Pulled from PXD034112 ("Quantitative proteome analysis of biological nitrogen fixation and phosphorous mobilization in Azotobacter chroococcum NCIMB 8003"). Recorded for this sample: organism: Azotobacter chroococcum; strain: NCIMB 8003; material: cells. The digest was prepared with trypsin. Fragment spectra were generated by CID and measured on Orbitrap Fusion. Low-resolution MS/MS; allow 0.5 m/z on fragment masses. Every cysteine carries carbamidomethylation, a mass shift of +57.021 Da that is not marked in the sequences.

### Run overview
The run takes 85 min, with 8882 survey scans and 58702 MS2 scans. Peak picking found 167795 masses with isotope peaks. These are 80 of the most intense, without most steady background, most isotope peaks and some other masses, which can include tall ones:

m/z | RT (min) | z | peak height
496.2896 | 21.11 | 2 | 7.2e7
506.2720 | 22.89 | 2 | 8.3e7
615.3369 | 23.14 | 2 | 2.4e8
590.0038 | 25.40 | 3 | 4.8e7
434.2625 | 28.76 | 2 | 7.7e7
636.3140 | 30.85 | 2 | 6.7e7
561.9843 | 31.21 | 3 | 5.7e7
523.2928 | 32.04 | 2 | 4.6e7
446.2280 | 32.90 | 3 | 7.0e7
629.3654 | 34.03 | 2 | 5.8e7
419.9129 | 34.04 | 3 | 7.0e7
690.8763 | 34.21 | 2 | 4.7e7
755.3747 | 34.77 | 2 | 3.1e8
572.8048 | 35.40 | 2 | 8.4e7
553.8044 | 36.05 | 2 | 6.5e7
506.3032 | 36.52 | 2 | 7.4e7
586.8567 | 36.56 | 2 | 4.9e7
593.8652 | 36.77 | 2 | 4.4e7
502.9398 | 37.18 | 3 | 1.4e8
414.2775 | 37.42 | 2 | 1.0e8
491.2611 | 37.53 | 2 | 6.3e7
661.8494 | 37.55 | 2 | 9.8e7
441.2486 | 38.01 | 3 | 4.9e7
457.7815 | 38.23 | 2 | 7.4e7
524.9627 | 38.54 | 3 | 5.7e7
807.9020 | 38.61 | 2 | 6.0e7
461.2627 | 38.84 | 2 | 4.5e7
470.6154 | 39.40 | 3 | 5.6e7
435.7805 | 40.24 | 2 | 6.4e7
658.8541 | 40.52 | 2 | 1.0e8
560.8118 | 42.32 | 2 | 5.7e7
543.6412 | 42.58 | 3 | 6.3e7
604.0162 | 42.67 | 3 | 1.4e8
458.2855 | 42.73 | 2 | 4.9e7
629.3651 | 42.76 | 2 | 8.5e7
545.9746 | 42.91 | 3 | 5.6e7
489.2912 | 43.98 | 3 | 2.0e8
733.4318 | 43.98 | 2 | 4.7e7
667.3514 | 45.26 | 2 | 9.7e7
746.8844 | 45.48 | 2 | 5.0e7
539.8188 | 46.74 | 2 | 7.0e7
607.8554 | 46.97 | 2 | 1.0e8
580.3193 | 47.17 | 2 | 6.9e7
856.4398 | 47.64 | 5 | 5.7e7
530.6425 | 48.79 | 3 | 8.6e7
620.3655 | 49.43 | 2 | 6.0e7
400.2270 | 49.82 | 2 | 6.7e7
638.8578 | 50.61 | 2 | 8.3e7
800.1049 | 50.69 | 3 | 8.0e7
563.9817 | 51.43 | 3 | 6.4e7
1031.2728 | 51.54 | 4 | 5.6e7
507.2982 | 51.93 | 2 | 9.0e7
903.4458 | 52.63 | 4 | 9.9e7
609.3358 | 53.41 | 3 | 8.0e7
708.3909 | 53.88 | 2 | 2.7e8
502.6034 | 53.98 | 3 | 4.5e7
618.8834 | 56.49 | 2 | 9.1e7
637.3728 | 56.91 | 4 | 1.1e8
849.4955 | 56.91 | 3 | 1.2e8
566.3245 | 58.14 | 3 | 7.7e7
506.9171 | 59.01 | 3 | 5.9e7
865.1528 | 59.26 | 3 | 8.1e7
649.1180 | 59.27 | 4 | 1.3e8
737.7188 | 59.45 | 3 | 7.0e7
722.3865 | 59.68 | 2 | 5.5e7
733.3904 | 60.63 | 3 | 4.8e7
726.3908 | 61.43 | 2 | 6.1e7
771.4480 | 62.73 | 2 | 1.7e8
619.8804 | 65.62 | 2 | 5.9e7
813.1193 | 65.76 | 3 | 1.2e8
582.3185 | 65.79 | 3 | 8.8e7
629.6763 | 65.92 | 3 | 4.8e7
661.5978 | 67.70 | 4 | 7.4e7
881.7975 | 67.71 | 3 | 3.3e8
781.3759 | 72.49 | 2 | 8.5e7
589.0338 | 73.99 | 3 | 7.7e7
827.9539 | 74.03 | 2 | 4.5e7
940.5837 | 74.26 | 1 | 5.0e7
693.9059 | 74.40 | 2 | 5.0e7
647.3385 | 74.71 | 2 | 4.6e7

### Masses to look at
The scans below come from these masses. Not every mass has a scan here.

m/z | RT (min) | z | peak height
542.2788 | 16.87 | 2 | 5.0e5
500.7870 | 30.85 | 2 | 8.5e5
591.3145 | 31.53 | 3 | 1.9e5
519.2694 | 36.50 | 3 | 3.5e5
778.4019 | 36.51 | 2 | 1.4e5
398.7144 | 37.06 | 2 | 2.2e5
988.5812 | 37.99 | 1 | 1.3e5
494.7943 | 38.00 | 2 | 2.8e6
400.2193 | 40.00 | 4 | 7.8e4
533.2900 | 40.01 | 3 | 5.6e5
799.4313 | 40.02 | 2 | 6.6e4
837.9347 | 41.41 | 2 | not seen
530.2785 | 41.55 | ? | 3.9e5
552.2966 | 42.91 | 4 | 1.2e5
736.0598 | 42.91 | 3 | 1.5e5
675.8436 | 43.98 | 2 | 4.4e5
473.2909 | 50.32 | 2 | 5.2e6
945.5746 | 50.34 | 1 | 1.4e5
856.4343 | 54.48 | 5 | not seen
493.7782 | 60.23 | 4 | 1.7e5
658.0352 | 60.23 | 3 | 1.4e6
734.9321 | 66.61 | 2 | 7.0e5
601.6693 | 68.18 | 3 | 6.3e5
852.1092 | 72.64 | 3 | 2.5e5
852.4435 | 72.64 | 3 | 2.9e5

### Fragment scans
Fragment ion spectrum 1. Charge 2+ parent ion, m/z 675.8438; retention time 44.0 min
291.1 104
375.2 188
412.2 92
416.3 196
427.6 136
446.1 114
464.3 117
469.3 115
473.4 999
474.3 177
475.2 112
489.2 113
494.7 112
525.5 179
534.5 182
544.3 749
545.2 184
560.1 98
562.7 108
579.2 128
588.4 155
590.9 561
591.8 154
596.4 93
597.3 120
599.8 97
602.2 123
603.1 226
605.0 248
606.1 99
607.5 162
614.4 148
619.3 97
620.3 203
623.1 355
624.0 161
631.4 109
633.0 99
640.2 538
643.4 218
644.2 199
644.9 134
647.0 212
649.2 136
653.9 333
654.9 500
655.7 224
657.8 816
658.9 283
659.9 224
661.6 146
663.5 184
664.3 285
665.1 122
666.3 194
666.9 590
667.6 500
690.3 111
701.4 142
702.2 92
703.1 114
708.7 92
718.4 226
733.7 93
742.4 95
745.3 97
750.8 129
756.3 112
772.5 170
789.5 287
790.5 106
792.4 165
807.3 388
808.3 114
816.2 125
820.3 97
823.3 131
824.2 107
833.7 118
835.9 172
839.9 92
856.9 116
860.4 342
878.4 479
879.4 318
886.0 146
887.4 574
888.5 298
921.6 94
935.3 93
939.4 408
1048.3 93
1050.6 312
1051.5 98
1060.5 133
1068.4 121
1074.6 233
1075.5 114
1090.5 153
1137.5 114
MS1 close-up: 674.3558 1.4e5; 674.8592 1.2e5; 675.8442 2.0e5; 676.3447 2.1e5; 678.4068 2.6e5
Peak labels: y3 +LQR at 416.3 | y4 +G at 473.4 | y5 +A at 544.3 | y6 +V at 643.4 | y7 +E at 772.5 | y8 +D at 887.4 | y9 +Y at 1050.6 | y10 +S at 1137.5 | y11²⁺ +A at 605.0 | y12²⁺ +A at 640.2 | b5 at 464.3 | b6 +D at 579.2 | b8 +EV at 807.3 | b9 +A at 878.4 | b10 +G at 935.3 | b5-H2O at 446.1 | b7-H2O at 690.3 | b9-H2O at 860.4 | prec-H2O²⁺ at 666.9 | y4 iso1 at 474.3 | y5 iso1 at 545.2 | b8 iso1 at 808.3 | b9 iso1 at 879.4 | y8 iso1 at 888.5 | y9 iso1 at 1051.5
Candidate: AAASYDEVAGLQR
Estimated probability: 99%

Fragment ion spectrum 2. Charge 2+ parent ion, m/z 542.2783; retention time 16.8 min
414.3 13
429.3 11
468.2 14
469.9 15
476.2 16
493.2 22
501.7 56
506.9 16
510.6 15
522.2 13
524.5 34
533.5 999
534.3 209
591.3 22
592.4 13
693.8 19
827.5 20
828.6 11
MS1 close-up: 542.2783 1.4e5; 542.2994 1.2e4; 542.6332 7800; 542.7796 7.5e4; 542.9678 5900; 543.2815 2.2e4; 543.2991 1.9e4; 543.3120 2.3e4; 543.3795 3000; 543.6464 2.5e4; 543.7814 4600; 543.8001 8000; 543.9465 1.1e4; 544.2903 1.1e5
Peak labels: no assignments
Candidate: no peptide assigned

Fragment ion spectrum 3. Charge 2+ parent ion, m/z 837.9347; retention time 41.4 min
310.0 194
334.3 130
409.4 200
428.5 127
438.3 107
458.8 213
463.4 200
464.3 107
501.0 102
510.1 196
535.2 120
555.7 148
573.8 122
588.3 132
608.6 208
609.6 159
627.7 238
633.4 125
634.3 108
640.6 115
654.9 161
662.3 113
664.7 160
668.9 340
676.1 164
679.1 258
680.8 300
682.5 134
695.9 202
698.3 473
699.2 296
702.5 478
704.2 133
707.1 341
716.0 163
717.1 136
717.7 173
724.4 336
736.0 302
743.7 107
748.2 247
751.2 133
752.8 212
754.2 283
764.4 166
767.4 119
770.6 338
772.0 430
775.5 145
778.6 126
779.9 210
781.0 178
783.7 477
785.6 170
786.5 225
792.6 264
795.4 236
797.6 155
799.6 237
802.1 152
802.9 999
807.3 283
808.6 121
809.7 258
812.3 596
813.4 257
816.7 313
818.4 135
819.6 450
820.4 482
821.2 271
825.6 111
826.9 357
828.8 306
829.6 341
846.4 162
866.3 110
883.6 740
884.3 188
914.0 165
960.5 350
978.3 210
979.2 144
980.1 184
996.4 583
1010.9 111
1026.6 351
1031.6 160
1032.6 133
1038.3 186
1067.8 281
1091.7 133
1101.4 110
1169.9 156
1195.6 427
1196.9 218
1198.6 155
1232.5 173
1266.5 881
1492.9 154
Peak labels: y4 at 510.1 | y6 +GM at 698.3 | y7 +N at 812.3 | y8 +A at 883.6 | y9 +I at 996.4 | y11 +QA at 1195.6 | y12 +A at 1266.5 | y13²⁺ +H at 702.5 | y14²⁺ +T at 752.8 | y15²⁺ +V at 802.9 | b7 at 679.1 | b8 +I at 792.6 | b7-NH3 at 662.3 | b9-NH3 at 846.4 | prec-H2O²⁺ at 828.8 | y7 iso1 at 813.4
Candidate: AVTHAQAIANGMSFTR
Estimated probability: 99%

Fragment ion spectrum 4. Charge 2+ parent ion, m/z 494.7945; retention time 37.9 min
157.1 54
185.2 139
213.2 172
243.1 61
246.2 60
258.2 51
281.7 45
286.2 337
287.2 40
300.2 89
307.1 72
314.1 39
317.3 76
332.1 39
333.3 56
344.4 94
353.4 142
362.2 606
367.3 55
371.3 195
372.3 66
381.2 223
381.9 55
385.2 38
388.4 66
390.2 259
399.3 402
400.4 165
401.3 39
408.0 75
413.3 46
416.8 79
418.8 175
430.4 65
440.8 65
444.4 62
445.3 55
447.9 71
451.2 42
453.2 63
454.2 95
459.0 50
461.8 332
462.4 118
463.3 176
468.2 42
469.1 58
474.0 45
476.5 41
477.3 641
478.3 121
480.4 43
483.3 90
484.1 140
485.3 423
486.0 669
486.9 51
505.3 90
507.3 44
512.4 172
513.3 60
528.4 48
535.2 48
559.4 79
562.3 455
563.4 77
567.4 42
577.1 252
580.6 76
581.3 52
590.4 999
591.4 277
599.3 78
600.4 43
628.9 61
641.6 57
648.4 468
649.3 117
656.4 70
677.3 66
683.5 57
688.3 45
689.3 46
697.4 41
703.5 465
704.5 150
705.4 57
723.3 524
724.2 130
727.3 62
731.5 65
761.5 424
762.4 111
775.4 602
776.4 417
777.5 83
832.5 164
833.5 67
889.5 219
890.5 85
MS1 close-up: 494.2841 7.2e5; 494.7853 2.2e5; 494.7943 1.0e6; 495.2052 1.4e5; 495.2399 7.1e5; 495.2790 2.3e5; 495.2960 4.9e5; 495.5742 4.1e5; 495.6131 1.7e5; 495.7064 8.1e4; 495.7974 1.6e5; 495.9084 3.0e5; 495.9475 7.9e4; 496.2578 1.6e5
Peak labels: y2 +VK at 246.2 | y3 +S at 333.3 | y4 +G at 390.2 | y5 +S at 477.3 | y6 +I at 590.4 | y7 +I at 703.5 | y8 +E at 832.5 | y9 +G at 889.5 | b2 +VG at 157.1 | b3 +E at 286.2 | b4 +I at 399.3 | b5 +I at 512.4 | b6 +S at 599.3 | b7 +G at 656.4 | b4-H2O at 381.2 | a3 at 258.2 | a4 at 371.3 | prec-H2O²⁺ at 486.0 | y5 iso1 at 478.3 | b5 iso1 at 513.3 | y6 iso1 at 591.4 | y7 iso1 at 704.5 | y8 iso1 at 833.5 | y9 iso1 at 890.5
Candidate: VGEIISGSVK
Estimated probability: 99%

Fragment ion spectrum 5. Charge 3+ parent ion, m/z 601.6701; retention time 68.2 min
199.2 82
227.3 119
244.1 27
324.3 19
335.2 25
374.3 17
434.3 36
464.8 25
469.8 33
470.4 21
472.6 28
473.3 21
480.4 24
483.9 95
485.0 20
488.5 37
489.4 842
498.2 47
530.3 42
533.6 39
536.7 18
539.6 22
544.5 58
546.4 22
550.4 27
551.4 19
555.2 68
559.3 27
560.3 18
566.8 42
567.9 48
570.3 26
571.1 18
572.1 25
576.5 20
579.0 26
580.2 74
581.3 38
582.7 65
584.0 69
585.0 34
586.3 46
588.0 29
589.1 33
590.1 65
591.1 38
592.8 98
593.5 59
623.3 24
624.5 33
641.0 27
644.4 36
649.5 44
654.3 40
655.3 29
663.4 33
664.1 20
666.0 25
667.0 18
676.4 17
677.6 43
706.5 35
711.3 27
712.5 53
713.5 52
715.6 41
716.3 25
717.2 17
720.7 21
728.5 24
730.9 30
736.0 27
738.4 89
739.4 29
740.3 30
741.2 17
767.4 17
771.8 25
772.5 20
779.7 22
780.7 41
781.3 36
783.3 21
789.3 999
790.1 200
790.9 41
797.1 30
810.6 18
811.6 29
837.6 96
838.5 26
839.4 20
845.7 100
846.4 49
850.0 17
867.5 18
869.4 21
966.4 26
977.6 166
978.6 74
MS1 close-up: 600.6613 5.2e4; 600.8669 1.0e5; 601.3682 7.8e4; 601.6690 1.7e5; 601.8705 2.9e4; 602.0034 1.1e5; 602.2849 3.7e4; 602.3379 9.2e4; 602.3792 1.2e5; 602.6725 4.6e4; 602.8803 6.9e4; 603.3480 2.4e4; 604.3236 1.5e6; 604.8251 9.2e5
Peak labels: y5 at 623.3 | y6 +D at 738.4 | y7 +V at 837.6 | y13²⁺ at 789.3 | y14²⁺ +L at 845.7 | b2 +IL at 227.3 | b7 at 867.5 | b8²⁺ +V at 483.9 | a2 at 199.2 | y7 iso1 at 838.5
Candidate: ILFVHEQVVDSFLEK
Estimated probability: 99%

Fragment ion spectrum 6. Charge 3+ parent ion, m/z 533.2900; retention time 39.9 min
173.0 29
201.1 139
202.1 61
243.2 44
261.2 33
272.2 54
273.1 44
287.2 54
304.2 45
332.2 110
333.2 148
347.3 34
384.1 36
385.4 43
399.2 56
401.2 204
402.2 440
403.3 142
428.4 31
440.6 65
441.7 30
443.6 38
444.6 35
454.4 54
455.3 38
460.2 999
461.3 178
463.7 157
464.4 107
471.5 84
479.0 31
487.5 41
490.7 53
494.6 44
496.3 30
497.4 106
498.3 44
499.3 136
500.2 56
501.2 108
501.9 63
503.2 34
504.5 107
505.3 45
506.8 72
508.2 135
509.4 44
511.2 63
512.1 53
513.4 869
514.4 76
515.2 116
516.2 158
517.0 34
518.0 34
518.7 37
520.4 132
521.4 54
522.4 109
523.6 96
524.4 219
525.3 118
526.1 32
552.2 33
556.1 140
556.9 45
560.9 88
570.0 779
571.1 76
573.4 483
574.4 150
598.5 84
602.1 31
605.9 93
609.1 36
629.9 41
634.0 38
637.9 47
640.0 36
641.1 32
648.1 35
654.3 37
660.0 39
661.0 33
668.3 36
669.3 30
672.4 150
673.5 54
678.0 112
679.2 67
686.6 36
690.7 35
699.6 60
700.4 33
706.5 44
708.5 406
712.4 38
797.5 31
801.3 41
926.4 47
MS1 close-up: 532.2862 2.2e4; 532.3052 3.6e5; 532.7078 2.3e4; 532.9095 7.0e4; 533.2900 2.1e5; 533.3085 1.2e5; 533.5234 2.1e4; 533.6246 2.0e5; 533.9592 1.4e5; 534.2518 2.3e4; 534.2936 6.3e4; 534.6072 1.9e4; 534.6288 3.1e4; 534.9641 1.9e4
Peak labels: y2 +ER at 304.2 | y4 +GV at 460.2 | y5 +L at 573.4 | y6 +V at 672.4 | y7²⁺ +E at 401.2 | b6 at 797.5 | b7 +E at 926.4 | b7²⁺ at 463.7 | b8²⁺ +V at 513.4 | b9²⁺ +L at 570.0 | b10²⁺ +G at 598.5 | b8-H2O²⁺ at 504.5 | b9-H2O²⁺ at 560.9 | y4 iso1 at 461.3 | y5 iso1 at 574.4 | y6 iso1 at 673.5
Candidate: AKRDYYEVLGVER
Estimated probability: 99%

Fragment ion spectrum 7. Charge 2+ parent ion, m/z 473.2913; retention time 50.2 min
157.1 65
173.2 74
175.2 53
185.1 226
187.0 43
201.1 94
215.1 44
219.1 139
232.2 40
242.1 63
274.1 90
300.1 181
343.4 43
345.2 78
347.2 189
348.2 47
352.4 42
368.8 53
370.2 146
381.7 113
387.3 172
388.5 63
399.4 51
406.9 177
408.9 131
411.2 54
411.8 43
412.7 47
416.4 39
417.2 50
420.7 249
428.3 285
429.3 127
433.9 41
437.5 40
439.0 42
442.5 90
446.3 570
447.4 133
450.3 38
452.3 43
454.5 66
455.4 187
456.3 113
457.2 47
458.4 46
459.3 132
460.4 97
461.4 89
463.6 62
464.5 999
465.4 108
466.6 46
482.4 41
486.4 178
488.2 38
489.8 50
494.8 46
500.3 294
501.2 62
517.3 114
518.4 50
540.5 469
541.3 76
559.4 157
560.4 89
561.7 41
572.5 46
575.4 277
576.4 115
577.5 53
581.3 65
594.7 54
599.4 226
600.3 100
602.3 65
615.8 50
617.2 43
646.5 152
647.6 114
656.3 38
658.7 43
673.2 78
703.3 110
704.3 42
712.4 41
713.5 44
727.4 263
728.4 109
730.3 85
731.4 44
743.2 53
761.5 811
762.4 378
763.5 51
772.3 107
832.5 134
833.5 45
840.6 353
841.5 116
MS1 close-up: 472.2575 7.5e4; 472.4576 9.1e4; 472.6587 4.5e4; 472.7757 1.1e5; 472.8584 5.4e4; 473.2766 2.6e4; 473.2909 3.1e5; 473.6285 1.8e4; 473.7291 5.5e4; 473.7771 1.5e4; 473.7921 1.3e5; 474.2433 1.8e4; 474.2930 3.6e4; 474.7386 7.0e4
Peak labels: y2 +LS at 219.1 | y3 +K at 347.2 | y4 +V at 446.3 | y5 +L at 559.4 | y6 +S at 646.5 | y7 +D at 761.5 | y8 +A at 832.5 | b2 +IA at 185.1 | b3 +D at 300.1 | b4 +S at 387.3 | b5 +L at 500.3 | b6 +V at 599.4 | b7 +K at 727.4 | b8 +L at 840.6 | y2-H2O at 201.1 | y4-H2O at 428.3 | b6-H2O at 581.3 | a2 at 157.1 | prec-H2O²⁺ at 464.5 | b4 iso1 at 388.5 | y4 iso1 at 447.4 | b5 iso1 at 501.2 | b6 iso1 at 600.3 | b7 iso1 at 728.4 | y7 iso1 at 762.4 | y8 iso1 at 833.5 | b8 iso1 at 841.5
Candidate: IADSLVKLS
Estimated probability: 99%

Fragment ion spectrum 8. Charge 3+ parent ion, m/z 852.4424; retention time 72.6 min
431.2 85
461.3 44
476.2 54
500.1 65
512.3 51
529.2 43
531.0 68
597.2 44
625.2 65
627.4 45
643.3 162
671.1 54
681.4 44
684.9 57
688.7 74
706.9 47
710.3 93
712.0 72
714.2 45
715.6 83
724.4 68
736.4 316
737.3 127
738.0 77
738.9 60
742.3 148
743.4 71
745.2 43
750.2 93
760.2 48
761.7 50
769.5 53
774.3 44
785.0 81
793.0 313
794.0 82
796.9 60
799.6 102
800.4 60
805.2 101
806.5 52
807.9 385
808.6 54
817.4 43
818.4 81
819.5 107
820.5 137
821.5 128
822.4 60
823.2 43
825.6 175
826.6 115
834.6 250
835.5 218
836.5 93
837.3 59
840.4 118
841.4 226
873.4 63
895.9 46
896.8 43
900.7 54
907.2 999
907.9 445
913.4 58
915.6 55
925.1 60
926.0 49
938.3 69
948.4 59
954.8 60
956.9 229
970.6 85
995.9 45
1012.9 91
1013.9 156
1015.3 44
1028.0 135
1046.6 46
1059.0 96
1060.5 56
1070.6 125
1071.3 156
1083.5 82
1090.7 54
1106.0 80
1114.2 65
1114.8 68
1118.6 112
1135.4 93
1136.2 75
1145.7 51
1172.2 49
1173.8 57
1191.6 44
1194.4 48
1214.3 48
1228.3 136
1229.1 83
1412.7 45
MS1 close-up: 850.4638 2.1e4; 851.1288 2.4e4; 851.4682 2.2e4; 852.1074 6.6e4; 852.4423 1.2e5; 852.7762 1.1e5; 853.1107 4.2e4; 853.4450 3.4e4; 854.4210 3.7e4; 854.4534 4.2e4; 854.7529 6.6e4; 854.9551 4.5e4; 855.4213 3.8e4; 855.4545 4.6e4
Peak labels: y4 at 500.1 | y12²⁺ at 736.4 | y13²⁺ +I at 793.0 | y15²⁺ +VE at 907.2 | y16²⁺ +V at 956.9 | y17²⁺ +L at 1012.9 | y18²⁺ +D at 1070.6 | y19²⁺ +E at 1135.4 | y21²⁺ +GE at 1228.3 | b6 at 643.3 | b7 +V at 742.3 | b9 +VE at 970.6 | b10 +I at 1083.5 | b18²⁺ at 1028.0 | y6-NH3 at 710.3 | b6-H2O at 625.2 | y7 or b8 at 841.4 | b7 iso1 at 743.4
Candidate: VGEEDLVVEIPRYTLNQVSEQH picked at isotope +1
Estimated probability: 99%

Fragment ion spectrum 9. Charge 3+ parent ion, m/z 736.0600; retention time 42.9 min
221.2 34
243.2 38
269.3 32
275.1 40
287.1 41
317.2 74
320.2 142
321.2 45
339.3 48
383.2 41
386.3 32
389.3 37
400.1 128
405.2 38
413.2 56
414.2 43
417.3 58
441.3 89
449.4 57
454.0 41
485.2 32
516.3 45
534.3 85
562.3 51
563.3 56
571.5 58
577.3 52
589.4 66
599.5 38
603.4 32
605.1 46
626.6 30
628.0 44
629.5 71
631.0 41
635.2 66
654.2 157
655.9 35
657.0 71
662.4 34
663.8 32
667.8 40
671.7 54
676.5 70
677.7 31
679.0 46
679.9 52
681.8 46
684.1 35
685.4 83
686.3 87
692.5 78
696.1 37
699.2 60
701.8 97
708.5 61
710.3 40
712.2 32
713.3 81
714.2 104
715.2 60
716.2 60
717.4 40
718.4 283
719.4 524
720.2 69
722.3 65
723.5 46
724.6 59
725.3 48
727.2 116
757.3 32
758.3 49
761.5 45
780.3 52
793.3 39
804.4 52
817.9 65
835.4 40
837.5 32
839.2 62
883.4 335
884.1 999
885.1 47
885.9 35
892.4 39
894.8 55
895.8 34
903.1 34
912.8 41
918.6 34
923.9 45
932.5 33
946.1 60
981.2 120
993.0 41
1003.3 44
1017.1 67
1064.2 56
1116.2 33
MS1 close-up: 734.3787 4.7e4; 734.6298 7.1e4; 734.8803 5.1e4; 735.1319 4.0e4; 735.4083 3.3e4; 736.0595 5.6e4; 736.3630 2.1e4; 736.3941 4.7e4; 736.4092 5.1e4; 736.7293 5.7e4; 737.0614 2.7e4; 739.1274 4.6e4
Peak labels: y3 +AAR at 317.2 | y7 at 804.4 | y8 +Q at 932.5 | y16²⁺ at 883.4 | y18³⁺ +GH at 654.2 | b4 at 441.3 | b7 +PLA at 722.3 | b8 +D at 837.5 | b13²⁺ at 701.8 | b18²⁺ at 981.2 | y6-NH3 at 686.3 | y12²⁺ or y6-H2O at 685.4
Candidate: FVGHPLADQVPLQTDRDAAR
Estimated probability: 90%

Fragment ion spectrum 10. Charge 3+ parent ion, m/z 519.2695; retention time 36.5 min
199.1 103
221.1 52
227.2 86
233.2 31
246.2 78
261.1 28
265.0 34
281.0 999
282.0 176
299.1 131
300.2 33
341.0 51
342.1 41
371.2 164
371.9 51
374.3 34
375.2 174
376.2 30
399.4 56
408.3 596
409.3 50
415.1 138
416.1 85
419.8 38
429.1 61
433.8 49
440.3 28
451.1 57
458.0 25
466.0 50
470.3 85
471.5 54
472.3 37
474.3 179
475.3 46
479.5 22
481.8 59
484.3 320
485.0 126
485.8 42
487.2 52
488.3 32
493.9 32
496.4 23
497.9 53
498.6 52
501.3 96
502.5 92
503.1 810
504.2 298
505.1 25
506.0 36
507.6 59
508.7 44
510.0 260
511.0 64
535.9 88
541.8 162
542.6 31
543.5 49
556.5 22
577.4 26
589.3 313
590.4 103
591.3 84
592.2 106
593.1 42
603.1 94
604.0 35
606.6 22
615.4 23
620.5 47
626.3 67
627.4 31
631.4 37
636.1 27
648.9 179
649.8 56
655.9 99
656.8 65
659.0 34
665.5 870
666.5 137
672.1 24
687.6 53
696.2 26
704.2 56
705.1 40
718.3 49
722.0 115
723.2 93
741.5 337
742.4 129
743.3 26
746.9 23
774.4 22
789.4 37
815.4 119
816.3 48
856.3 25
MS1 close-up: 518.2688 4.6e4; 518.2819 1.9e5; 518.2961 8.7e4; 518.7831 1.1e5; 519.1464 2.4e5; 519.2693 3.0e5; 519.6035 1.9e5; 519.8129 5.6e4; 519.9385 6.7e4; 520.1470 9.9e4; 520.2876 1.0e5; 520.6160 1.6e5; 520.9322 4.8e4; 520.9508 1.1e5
Peak labels: y2 +AR at 246.2 | y3 +E at 375.2 | y4 +V at 474.3 | y5 +D at 589.3 | y6 +E at 718.3 | y7 +P at 815.4 | y7²⁺ at 408.3 | y12²⁺ at 665.5 | y13²⁺ +L at 722.0 | b2 +LL at 227.2 | b4 +GR at 440.3 | b6 +GE at 626.3 | b7 +D at 741.5 | b7²⁺ at 371.2 | b9²⁺ +PE at 484.3 | b10²⁺ +D at 541.8 | b12²⁺ +VE at 655.9 | a2 at 199.1 | y3 iso1 at 376.2 | y4 iso1 at 475.3 | y5 iso1 at 590.4 | b6 iso1 at 627.4 | b7 iso1 at 742.4 | y7 iso1 at 816.3
Candidate: LLGRGEDPEDVEAR
Estimated probability: 99%

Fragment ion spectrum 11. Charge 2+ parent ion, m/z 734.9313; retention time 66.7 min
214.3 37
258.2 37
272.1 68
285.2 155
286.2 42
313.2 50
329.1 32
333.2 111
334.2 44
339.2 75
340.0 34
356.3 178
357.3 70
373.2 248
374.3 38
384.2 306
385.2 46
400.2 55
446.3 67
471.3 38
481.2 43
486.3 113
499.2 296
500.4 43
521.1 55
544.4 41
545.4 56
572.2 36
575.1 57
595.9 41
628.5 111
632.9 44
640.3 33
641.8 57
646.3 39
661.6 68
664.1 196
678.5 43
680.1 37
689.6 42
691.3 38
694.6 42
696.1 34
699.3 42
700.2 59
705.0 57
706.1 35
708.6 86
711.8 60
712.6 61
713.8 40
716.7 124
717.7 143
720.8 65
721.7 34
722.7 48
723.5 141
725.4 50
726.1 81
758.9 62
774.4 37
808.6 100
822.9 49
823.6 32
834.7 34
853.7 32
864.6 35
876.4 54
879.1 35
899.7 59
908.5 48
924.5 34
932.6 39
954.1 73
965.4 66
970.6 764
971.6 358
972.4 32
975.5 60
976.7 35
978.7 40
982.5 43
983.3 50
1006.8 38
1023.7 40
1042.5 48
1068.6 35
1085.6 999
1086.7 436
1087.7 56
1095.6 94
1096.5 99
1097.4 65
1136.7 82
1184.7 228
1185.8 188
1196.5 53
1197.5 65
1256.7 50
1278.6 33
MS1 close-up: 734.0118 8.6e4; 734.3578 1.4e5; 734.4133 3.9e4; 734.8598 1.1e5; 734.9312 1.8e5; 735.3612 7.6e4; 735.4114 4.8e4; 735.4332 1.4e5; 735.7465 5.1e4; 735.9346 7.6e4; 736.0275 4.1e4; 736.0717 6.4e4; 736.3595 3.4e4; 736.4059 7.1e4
Peak labels: y3 +SVK at 333.2 | y4 +L at 446.3 | y5 +V at 545.4 | y9 at 970.6 | y10 +D at 1085.6 | y11 +V at 1184.7 | y13²⁺ +AA at 664.1 | b4 at 285.2 | b5 +V at 384.2 | b6 +D at 499.2 | b9 +PLN at 823.6 | b10 +T at 924.5 | b11 +V at 1023.7 | b12 +L at 1136.7 | y10-NH3 at 1068.6 | b6-H2O at 481.2 | a5 at 356.3 | a6 at 471.3 | y12²⁺ or y6-H2O at 628.5 | prec-H2O²⁺ at 726.1 | b5 iso1 at 385.2 | b6 iso1 at 500.4 | y9 iso1 at 971.6 | y10 iso1 at 1086.7 | y11 iso1 at 1185.8
Candidate: AAAAVDPLNTVLSVK
Estimated probability: 99%

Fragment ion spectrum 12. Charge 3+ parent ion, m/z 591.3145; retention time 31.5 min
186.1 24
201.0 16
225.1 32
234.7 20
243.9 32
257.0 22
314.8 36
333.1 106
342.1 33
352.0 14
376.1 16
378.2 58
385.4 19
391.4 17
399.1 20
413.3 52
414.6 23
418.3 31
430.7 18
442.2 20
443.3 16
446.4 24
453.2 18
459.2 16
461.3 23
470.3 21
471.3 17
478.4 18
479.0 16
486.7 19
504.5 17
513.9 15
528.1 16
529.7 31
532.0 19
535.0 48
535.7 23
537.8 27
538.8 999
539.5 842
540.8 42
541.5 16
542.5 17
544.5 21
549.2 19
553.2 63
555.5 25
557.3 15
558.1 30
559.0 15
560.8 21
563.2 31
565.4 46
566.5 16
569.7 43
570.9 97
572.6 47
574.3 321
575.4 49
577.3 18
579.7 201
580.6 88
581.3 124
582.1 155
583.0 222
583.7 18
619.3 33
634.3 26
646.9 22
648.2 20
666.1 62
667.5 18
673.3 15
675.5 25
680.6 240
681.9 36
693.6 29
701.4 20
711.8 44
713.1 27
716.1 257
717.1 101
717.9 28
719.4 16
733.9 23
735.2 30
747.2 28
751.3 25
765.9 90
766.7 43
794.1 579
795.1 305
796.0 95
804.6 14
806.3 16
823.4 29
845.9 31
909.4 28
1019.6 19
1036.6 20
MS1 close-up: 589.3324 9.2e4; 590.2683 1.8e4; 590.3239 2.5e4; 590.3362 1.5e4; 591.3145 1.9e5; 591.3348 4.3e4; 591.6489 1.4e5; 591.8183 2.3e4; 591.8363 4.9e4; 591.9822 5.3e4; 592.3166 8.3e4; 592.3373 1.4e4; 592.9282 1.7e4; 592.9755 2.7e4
Peak labels: y4 at 579.7 | y13²⁺ at 680.6 | y14²⁺ +A at 716.1 | y16²⁺ +GV at 794.1 | b8 or y15²⁺ at 765.9 | y4 iso1 at 580.6
Candidate: GKGVAPVRGGAAGDLMCR
Estimated probability: 98%

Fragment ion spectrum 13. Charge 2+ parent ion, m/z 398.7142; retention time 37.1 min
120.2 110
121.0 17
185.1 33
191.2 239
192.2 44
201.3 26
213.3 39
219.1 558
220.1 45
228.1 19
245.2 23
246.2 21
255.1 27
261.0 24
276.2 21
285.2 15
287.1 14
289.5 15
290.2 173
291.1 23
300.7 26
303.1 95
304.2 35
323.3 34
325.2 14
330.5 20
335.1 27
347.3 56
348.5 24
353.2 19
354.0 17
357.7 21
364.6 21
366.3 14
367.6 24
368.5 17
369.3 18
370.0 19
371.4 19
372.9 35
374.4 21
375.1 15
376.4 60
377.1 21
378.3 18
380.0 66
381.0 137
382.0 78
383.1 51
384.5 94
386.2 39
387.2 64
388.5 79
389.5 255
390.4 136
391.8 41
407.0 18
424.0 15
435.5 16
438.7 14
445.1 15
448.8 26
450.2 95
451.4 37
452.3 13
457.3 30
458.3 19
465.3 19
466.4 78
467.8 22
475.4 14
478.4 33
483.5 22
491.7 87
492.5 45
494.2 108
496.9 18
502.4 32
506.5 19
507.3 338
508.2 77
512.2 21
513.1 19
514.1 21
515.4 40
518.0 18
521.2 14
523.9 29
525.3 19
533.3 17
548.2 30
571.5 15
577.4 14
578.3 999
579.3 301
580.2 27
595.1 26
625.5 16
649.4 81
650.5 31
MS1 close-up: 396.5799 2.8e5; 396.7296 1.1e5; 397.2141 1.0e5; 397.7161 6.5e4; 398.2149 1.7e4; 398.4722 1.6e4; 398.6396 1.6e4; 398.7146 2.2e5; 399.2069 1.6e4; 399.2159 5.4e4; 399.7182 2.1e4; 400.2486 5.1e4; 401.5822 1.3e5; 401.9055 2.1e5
Peak labels: y2 +AR at 246.2 | y3 +G at 303.1 | y4 +F at 450.2 | y5 +G at 507.3 | y6 +A at 578.3 | y7 +A at 649.4 | b2 +FA at 219.1 | b3 +A at 290.2 | b4 +G at 347.3 | b5 +F at 494.2 | a2 at 191.2 | prec-H2O²⁺ at 389.5 | y4 iso1 at 451.4 | y5 iso1 at 508.2 | y6 iso1 at 579.3 | y7 iso1 at 650.5
Candidate: FAAGFGAR
Estimated probability: 99%

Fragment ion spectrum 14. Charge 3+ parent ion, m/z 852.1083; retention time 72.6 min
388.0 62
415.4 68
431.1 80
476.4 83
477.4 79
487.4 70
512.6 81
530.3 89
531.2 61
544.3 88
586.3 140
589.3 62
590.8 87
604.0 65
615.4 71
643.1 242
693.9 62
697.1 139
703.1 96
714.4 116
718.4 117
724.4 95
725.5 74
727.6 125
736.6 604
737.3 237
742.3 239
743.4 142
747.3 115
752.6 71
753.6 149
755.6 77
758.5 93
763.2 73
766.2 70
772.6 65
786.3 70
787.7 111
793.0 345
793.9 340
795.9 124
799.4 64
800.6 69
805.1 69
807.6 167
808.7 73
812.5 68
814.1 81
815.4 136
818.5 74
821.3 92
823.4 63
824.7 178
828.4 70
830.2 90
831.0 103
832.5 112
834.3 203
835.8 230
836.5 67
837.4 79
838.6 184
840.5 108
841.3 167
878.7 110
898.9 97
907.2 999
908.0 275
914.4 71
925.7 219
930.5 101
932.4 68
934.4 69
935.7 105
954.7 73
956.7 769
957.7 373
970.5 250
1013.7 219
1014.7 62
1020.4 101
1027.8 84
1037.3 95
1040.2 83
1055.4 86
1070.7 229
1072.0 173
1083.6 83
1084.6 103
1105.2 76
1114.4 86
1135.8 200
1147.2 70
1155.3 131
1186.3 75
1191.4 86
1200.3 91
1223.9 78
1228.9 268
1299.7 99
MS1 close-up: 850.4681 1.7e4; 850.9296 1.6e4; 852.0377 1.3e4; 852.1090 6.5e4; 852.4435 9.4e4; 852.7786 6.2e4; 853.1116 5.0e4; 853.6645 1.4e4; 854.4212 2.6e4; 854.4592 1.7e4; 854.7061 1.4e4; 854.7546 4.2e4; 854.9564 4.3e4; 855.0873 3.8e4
Peak labels: y9 at 1055.4 | y12²⁺ +PRY at 736.6 | y13²⁺ +I at 793.0 | y15²⁺ +VE at 907.2 | y16²⁺ +V at 956.7 | y18²⁺ +DL at 1070.7 | b5 at 530.3 | b6 +L at 643.1 | b7 +V at 742.3 | b9 +VE at 970.5 | b10 +I at 1083.6 | b11²⁺ +P at 590.8 | b16²⁺ at 914.4 | b21²⁺ at 1200.3 | b7-H2O at 724.4 | y7 or b8 at 841.3 | b7 iso1 at 743.4
Candidate: VGEEDLVVEIPRYTLNQVSEQH
Estimated probability: 99%

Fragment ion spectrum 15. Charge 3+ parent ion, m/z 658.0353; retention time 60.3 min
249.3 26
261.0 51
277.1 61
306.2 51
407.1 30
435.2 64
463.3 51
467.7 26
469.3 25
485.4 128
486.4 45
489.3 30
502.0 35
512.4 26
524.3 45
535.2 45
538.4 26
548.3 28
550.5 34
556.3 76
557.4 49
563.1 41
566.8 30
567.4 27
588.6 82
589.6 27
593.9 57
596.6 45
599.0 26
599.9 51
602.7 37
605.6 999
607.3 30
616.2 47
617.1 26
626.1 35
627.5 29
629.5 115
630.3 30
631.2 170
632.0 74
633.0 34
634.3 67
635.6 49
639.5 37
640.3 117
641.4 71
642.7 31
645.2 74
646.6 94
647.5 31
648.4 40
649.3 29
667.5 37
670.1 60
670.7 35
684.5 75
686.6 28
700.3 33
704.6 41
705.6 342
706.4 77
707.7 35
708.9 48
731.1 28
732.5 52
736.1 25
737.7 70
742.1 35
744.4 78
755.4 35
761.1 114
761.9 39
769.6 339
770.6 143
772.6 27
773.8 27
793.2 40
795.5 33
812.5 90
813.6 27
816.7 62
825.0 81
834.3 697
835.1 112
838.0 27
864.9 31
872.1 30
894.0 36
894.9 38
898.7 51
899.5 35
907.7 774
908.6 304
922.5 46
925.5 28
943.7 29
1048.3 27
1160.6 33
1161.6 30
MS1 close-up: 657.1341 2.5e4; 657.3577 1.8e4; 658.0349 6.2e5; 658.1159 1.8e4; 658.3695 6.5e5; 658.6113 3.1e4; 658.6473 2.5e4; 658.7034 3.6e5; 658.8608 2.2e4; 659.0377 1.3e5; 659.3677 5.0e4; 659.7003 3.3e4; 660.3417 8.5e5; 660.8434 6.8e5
Peak labels: y4 at 485.4 | y6 +QA at 684.5 | y7 +Q at 812.5 | y8 +L at 925.5 | y10²⁺ +HL at 588.6 | y12²⁺ +AY at 705.6 | y13²⁺ +Q at 769.6 | y14²⁺ +E at 834.3 | y15²⁺ +F at 907.7 | y15³⁺ at 605.6 | y16³⁺ +A at 629.5 | b3 +SAF at 306.2 | b4 +E at 435.2 | b6 +QA at 634.3 | b10 at 1160.6 | y14-H2O²⁺ at 825.0 | y4 iso1 at 486.4 | y7 iso1 at 813.6 | b10 iso1 at 1161.6
Candidate: SAFEQAYHLLQQAPLKK
Estimated probability: 99%

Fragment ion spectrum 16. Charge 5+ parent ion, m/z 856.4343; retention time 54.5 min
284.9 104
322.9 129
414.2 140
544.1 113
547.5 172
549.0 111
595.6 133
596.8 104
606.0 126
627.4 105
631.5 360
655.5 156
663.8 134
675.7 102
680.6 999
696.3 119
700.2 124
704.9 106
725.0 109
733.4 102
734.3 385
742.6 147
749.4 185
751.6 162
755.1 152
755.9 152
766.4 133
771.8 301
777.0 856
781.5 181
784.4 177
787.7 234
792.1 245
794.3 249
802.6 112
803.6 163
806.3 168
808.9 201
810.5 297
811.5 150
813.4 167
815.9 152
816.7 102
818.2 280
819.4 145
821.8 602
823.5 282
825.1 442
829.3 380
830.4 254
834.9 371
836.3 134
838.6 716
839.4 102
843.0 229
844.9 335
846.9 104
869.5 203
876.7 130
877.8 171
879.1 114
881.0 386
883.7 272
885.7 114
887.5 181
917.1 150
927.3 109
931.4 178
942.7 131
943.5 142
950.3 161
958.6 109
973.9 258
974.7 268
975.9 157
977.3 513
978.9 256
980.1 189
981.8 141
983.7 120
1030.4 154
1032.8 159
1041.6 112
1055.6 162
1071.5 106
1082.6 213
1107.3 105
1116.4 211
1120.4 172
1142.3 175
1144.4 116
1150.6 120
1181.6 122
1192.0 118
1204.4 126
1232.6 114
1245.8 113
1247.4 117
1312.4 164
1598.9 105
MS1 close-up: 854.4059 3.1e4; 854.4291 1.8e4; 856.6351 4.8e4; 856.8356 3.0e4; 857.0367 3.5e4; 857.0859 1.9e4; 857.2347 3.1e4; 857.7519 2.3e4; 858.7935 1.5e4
Peak labels: no assignments
Candidate: no reliable match

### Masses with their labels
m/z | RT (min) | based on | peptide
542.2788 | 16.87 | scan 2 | unknown
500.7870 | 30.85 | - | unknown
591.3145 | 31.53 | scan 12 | GKGVAPVRGGAAGDLMCR
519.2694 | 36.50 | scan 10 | LLGRGEDPEDVEAR
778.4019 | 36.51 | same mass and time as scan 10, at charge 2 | LLGRGEDPEDVEAR
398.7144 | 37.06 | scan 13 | FAAGFGAR
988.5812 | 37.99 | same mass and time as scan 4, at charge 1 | VGEIISGSVK
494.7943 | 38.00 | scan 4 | VGEIISGSVK
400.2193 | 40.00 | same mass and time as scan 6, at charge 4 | AKRDYYEVLGVER
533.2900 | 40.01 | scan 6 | AKRDYYEVLGVER
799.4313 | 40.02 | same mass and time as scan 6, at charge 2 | AKRDYYEVLGVER
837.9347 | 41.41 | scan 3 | AVTHAQAIANGMSFTR
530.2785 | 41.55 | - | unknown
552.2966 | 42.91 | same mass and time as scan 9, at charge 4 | FVGHPLADQVPLQTDRDAAR
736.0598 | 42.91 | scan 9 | FVGHPLADQVPLQTDRDAAR
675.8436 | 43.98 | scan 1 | AAASYDEVAGLQR
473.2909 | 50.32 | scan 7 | IADSLVKLS
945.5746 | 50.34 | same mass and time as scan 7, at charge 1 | IADSLVKLS
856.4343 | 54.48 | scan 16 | unknown
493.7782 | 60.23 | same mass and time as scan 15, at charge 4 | SAFEQAYHLLQQAPLKK
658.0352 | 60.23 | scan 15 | SAFEQAYHLLQQAPLKK
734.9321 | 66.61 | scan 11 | AAAAVDPLNTVLSVK
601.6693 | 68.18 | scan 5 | ILFVHEQVVDSFLEK
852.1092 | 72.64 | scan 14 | VGEEDLVVEIPRYTLNQVSEQH
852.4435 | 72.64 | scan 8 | VGEEDLVVEIPRYTLNQVSEQH picked at isotope +1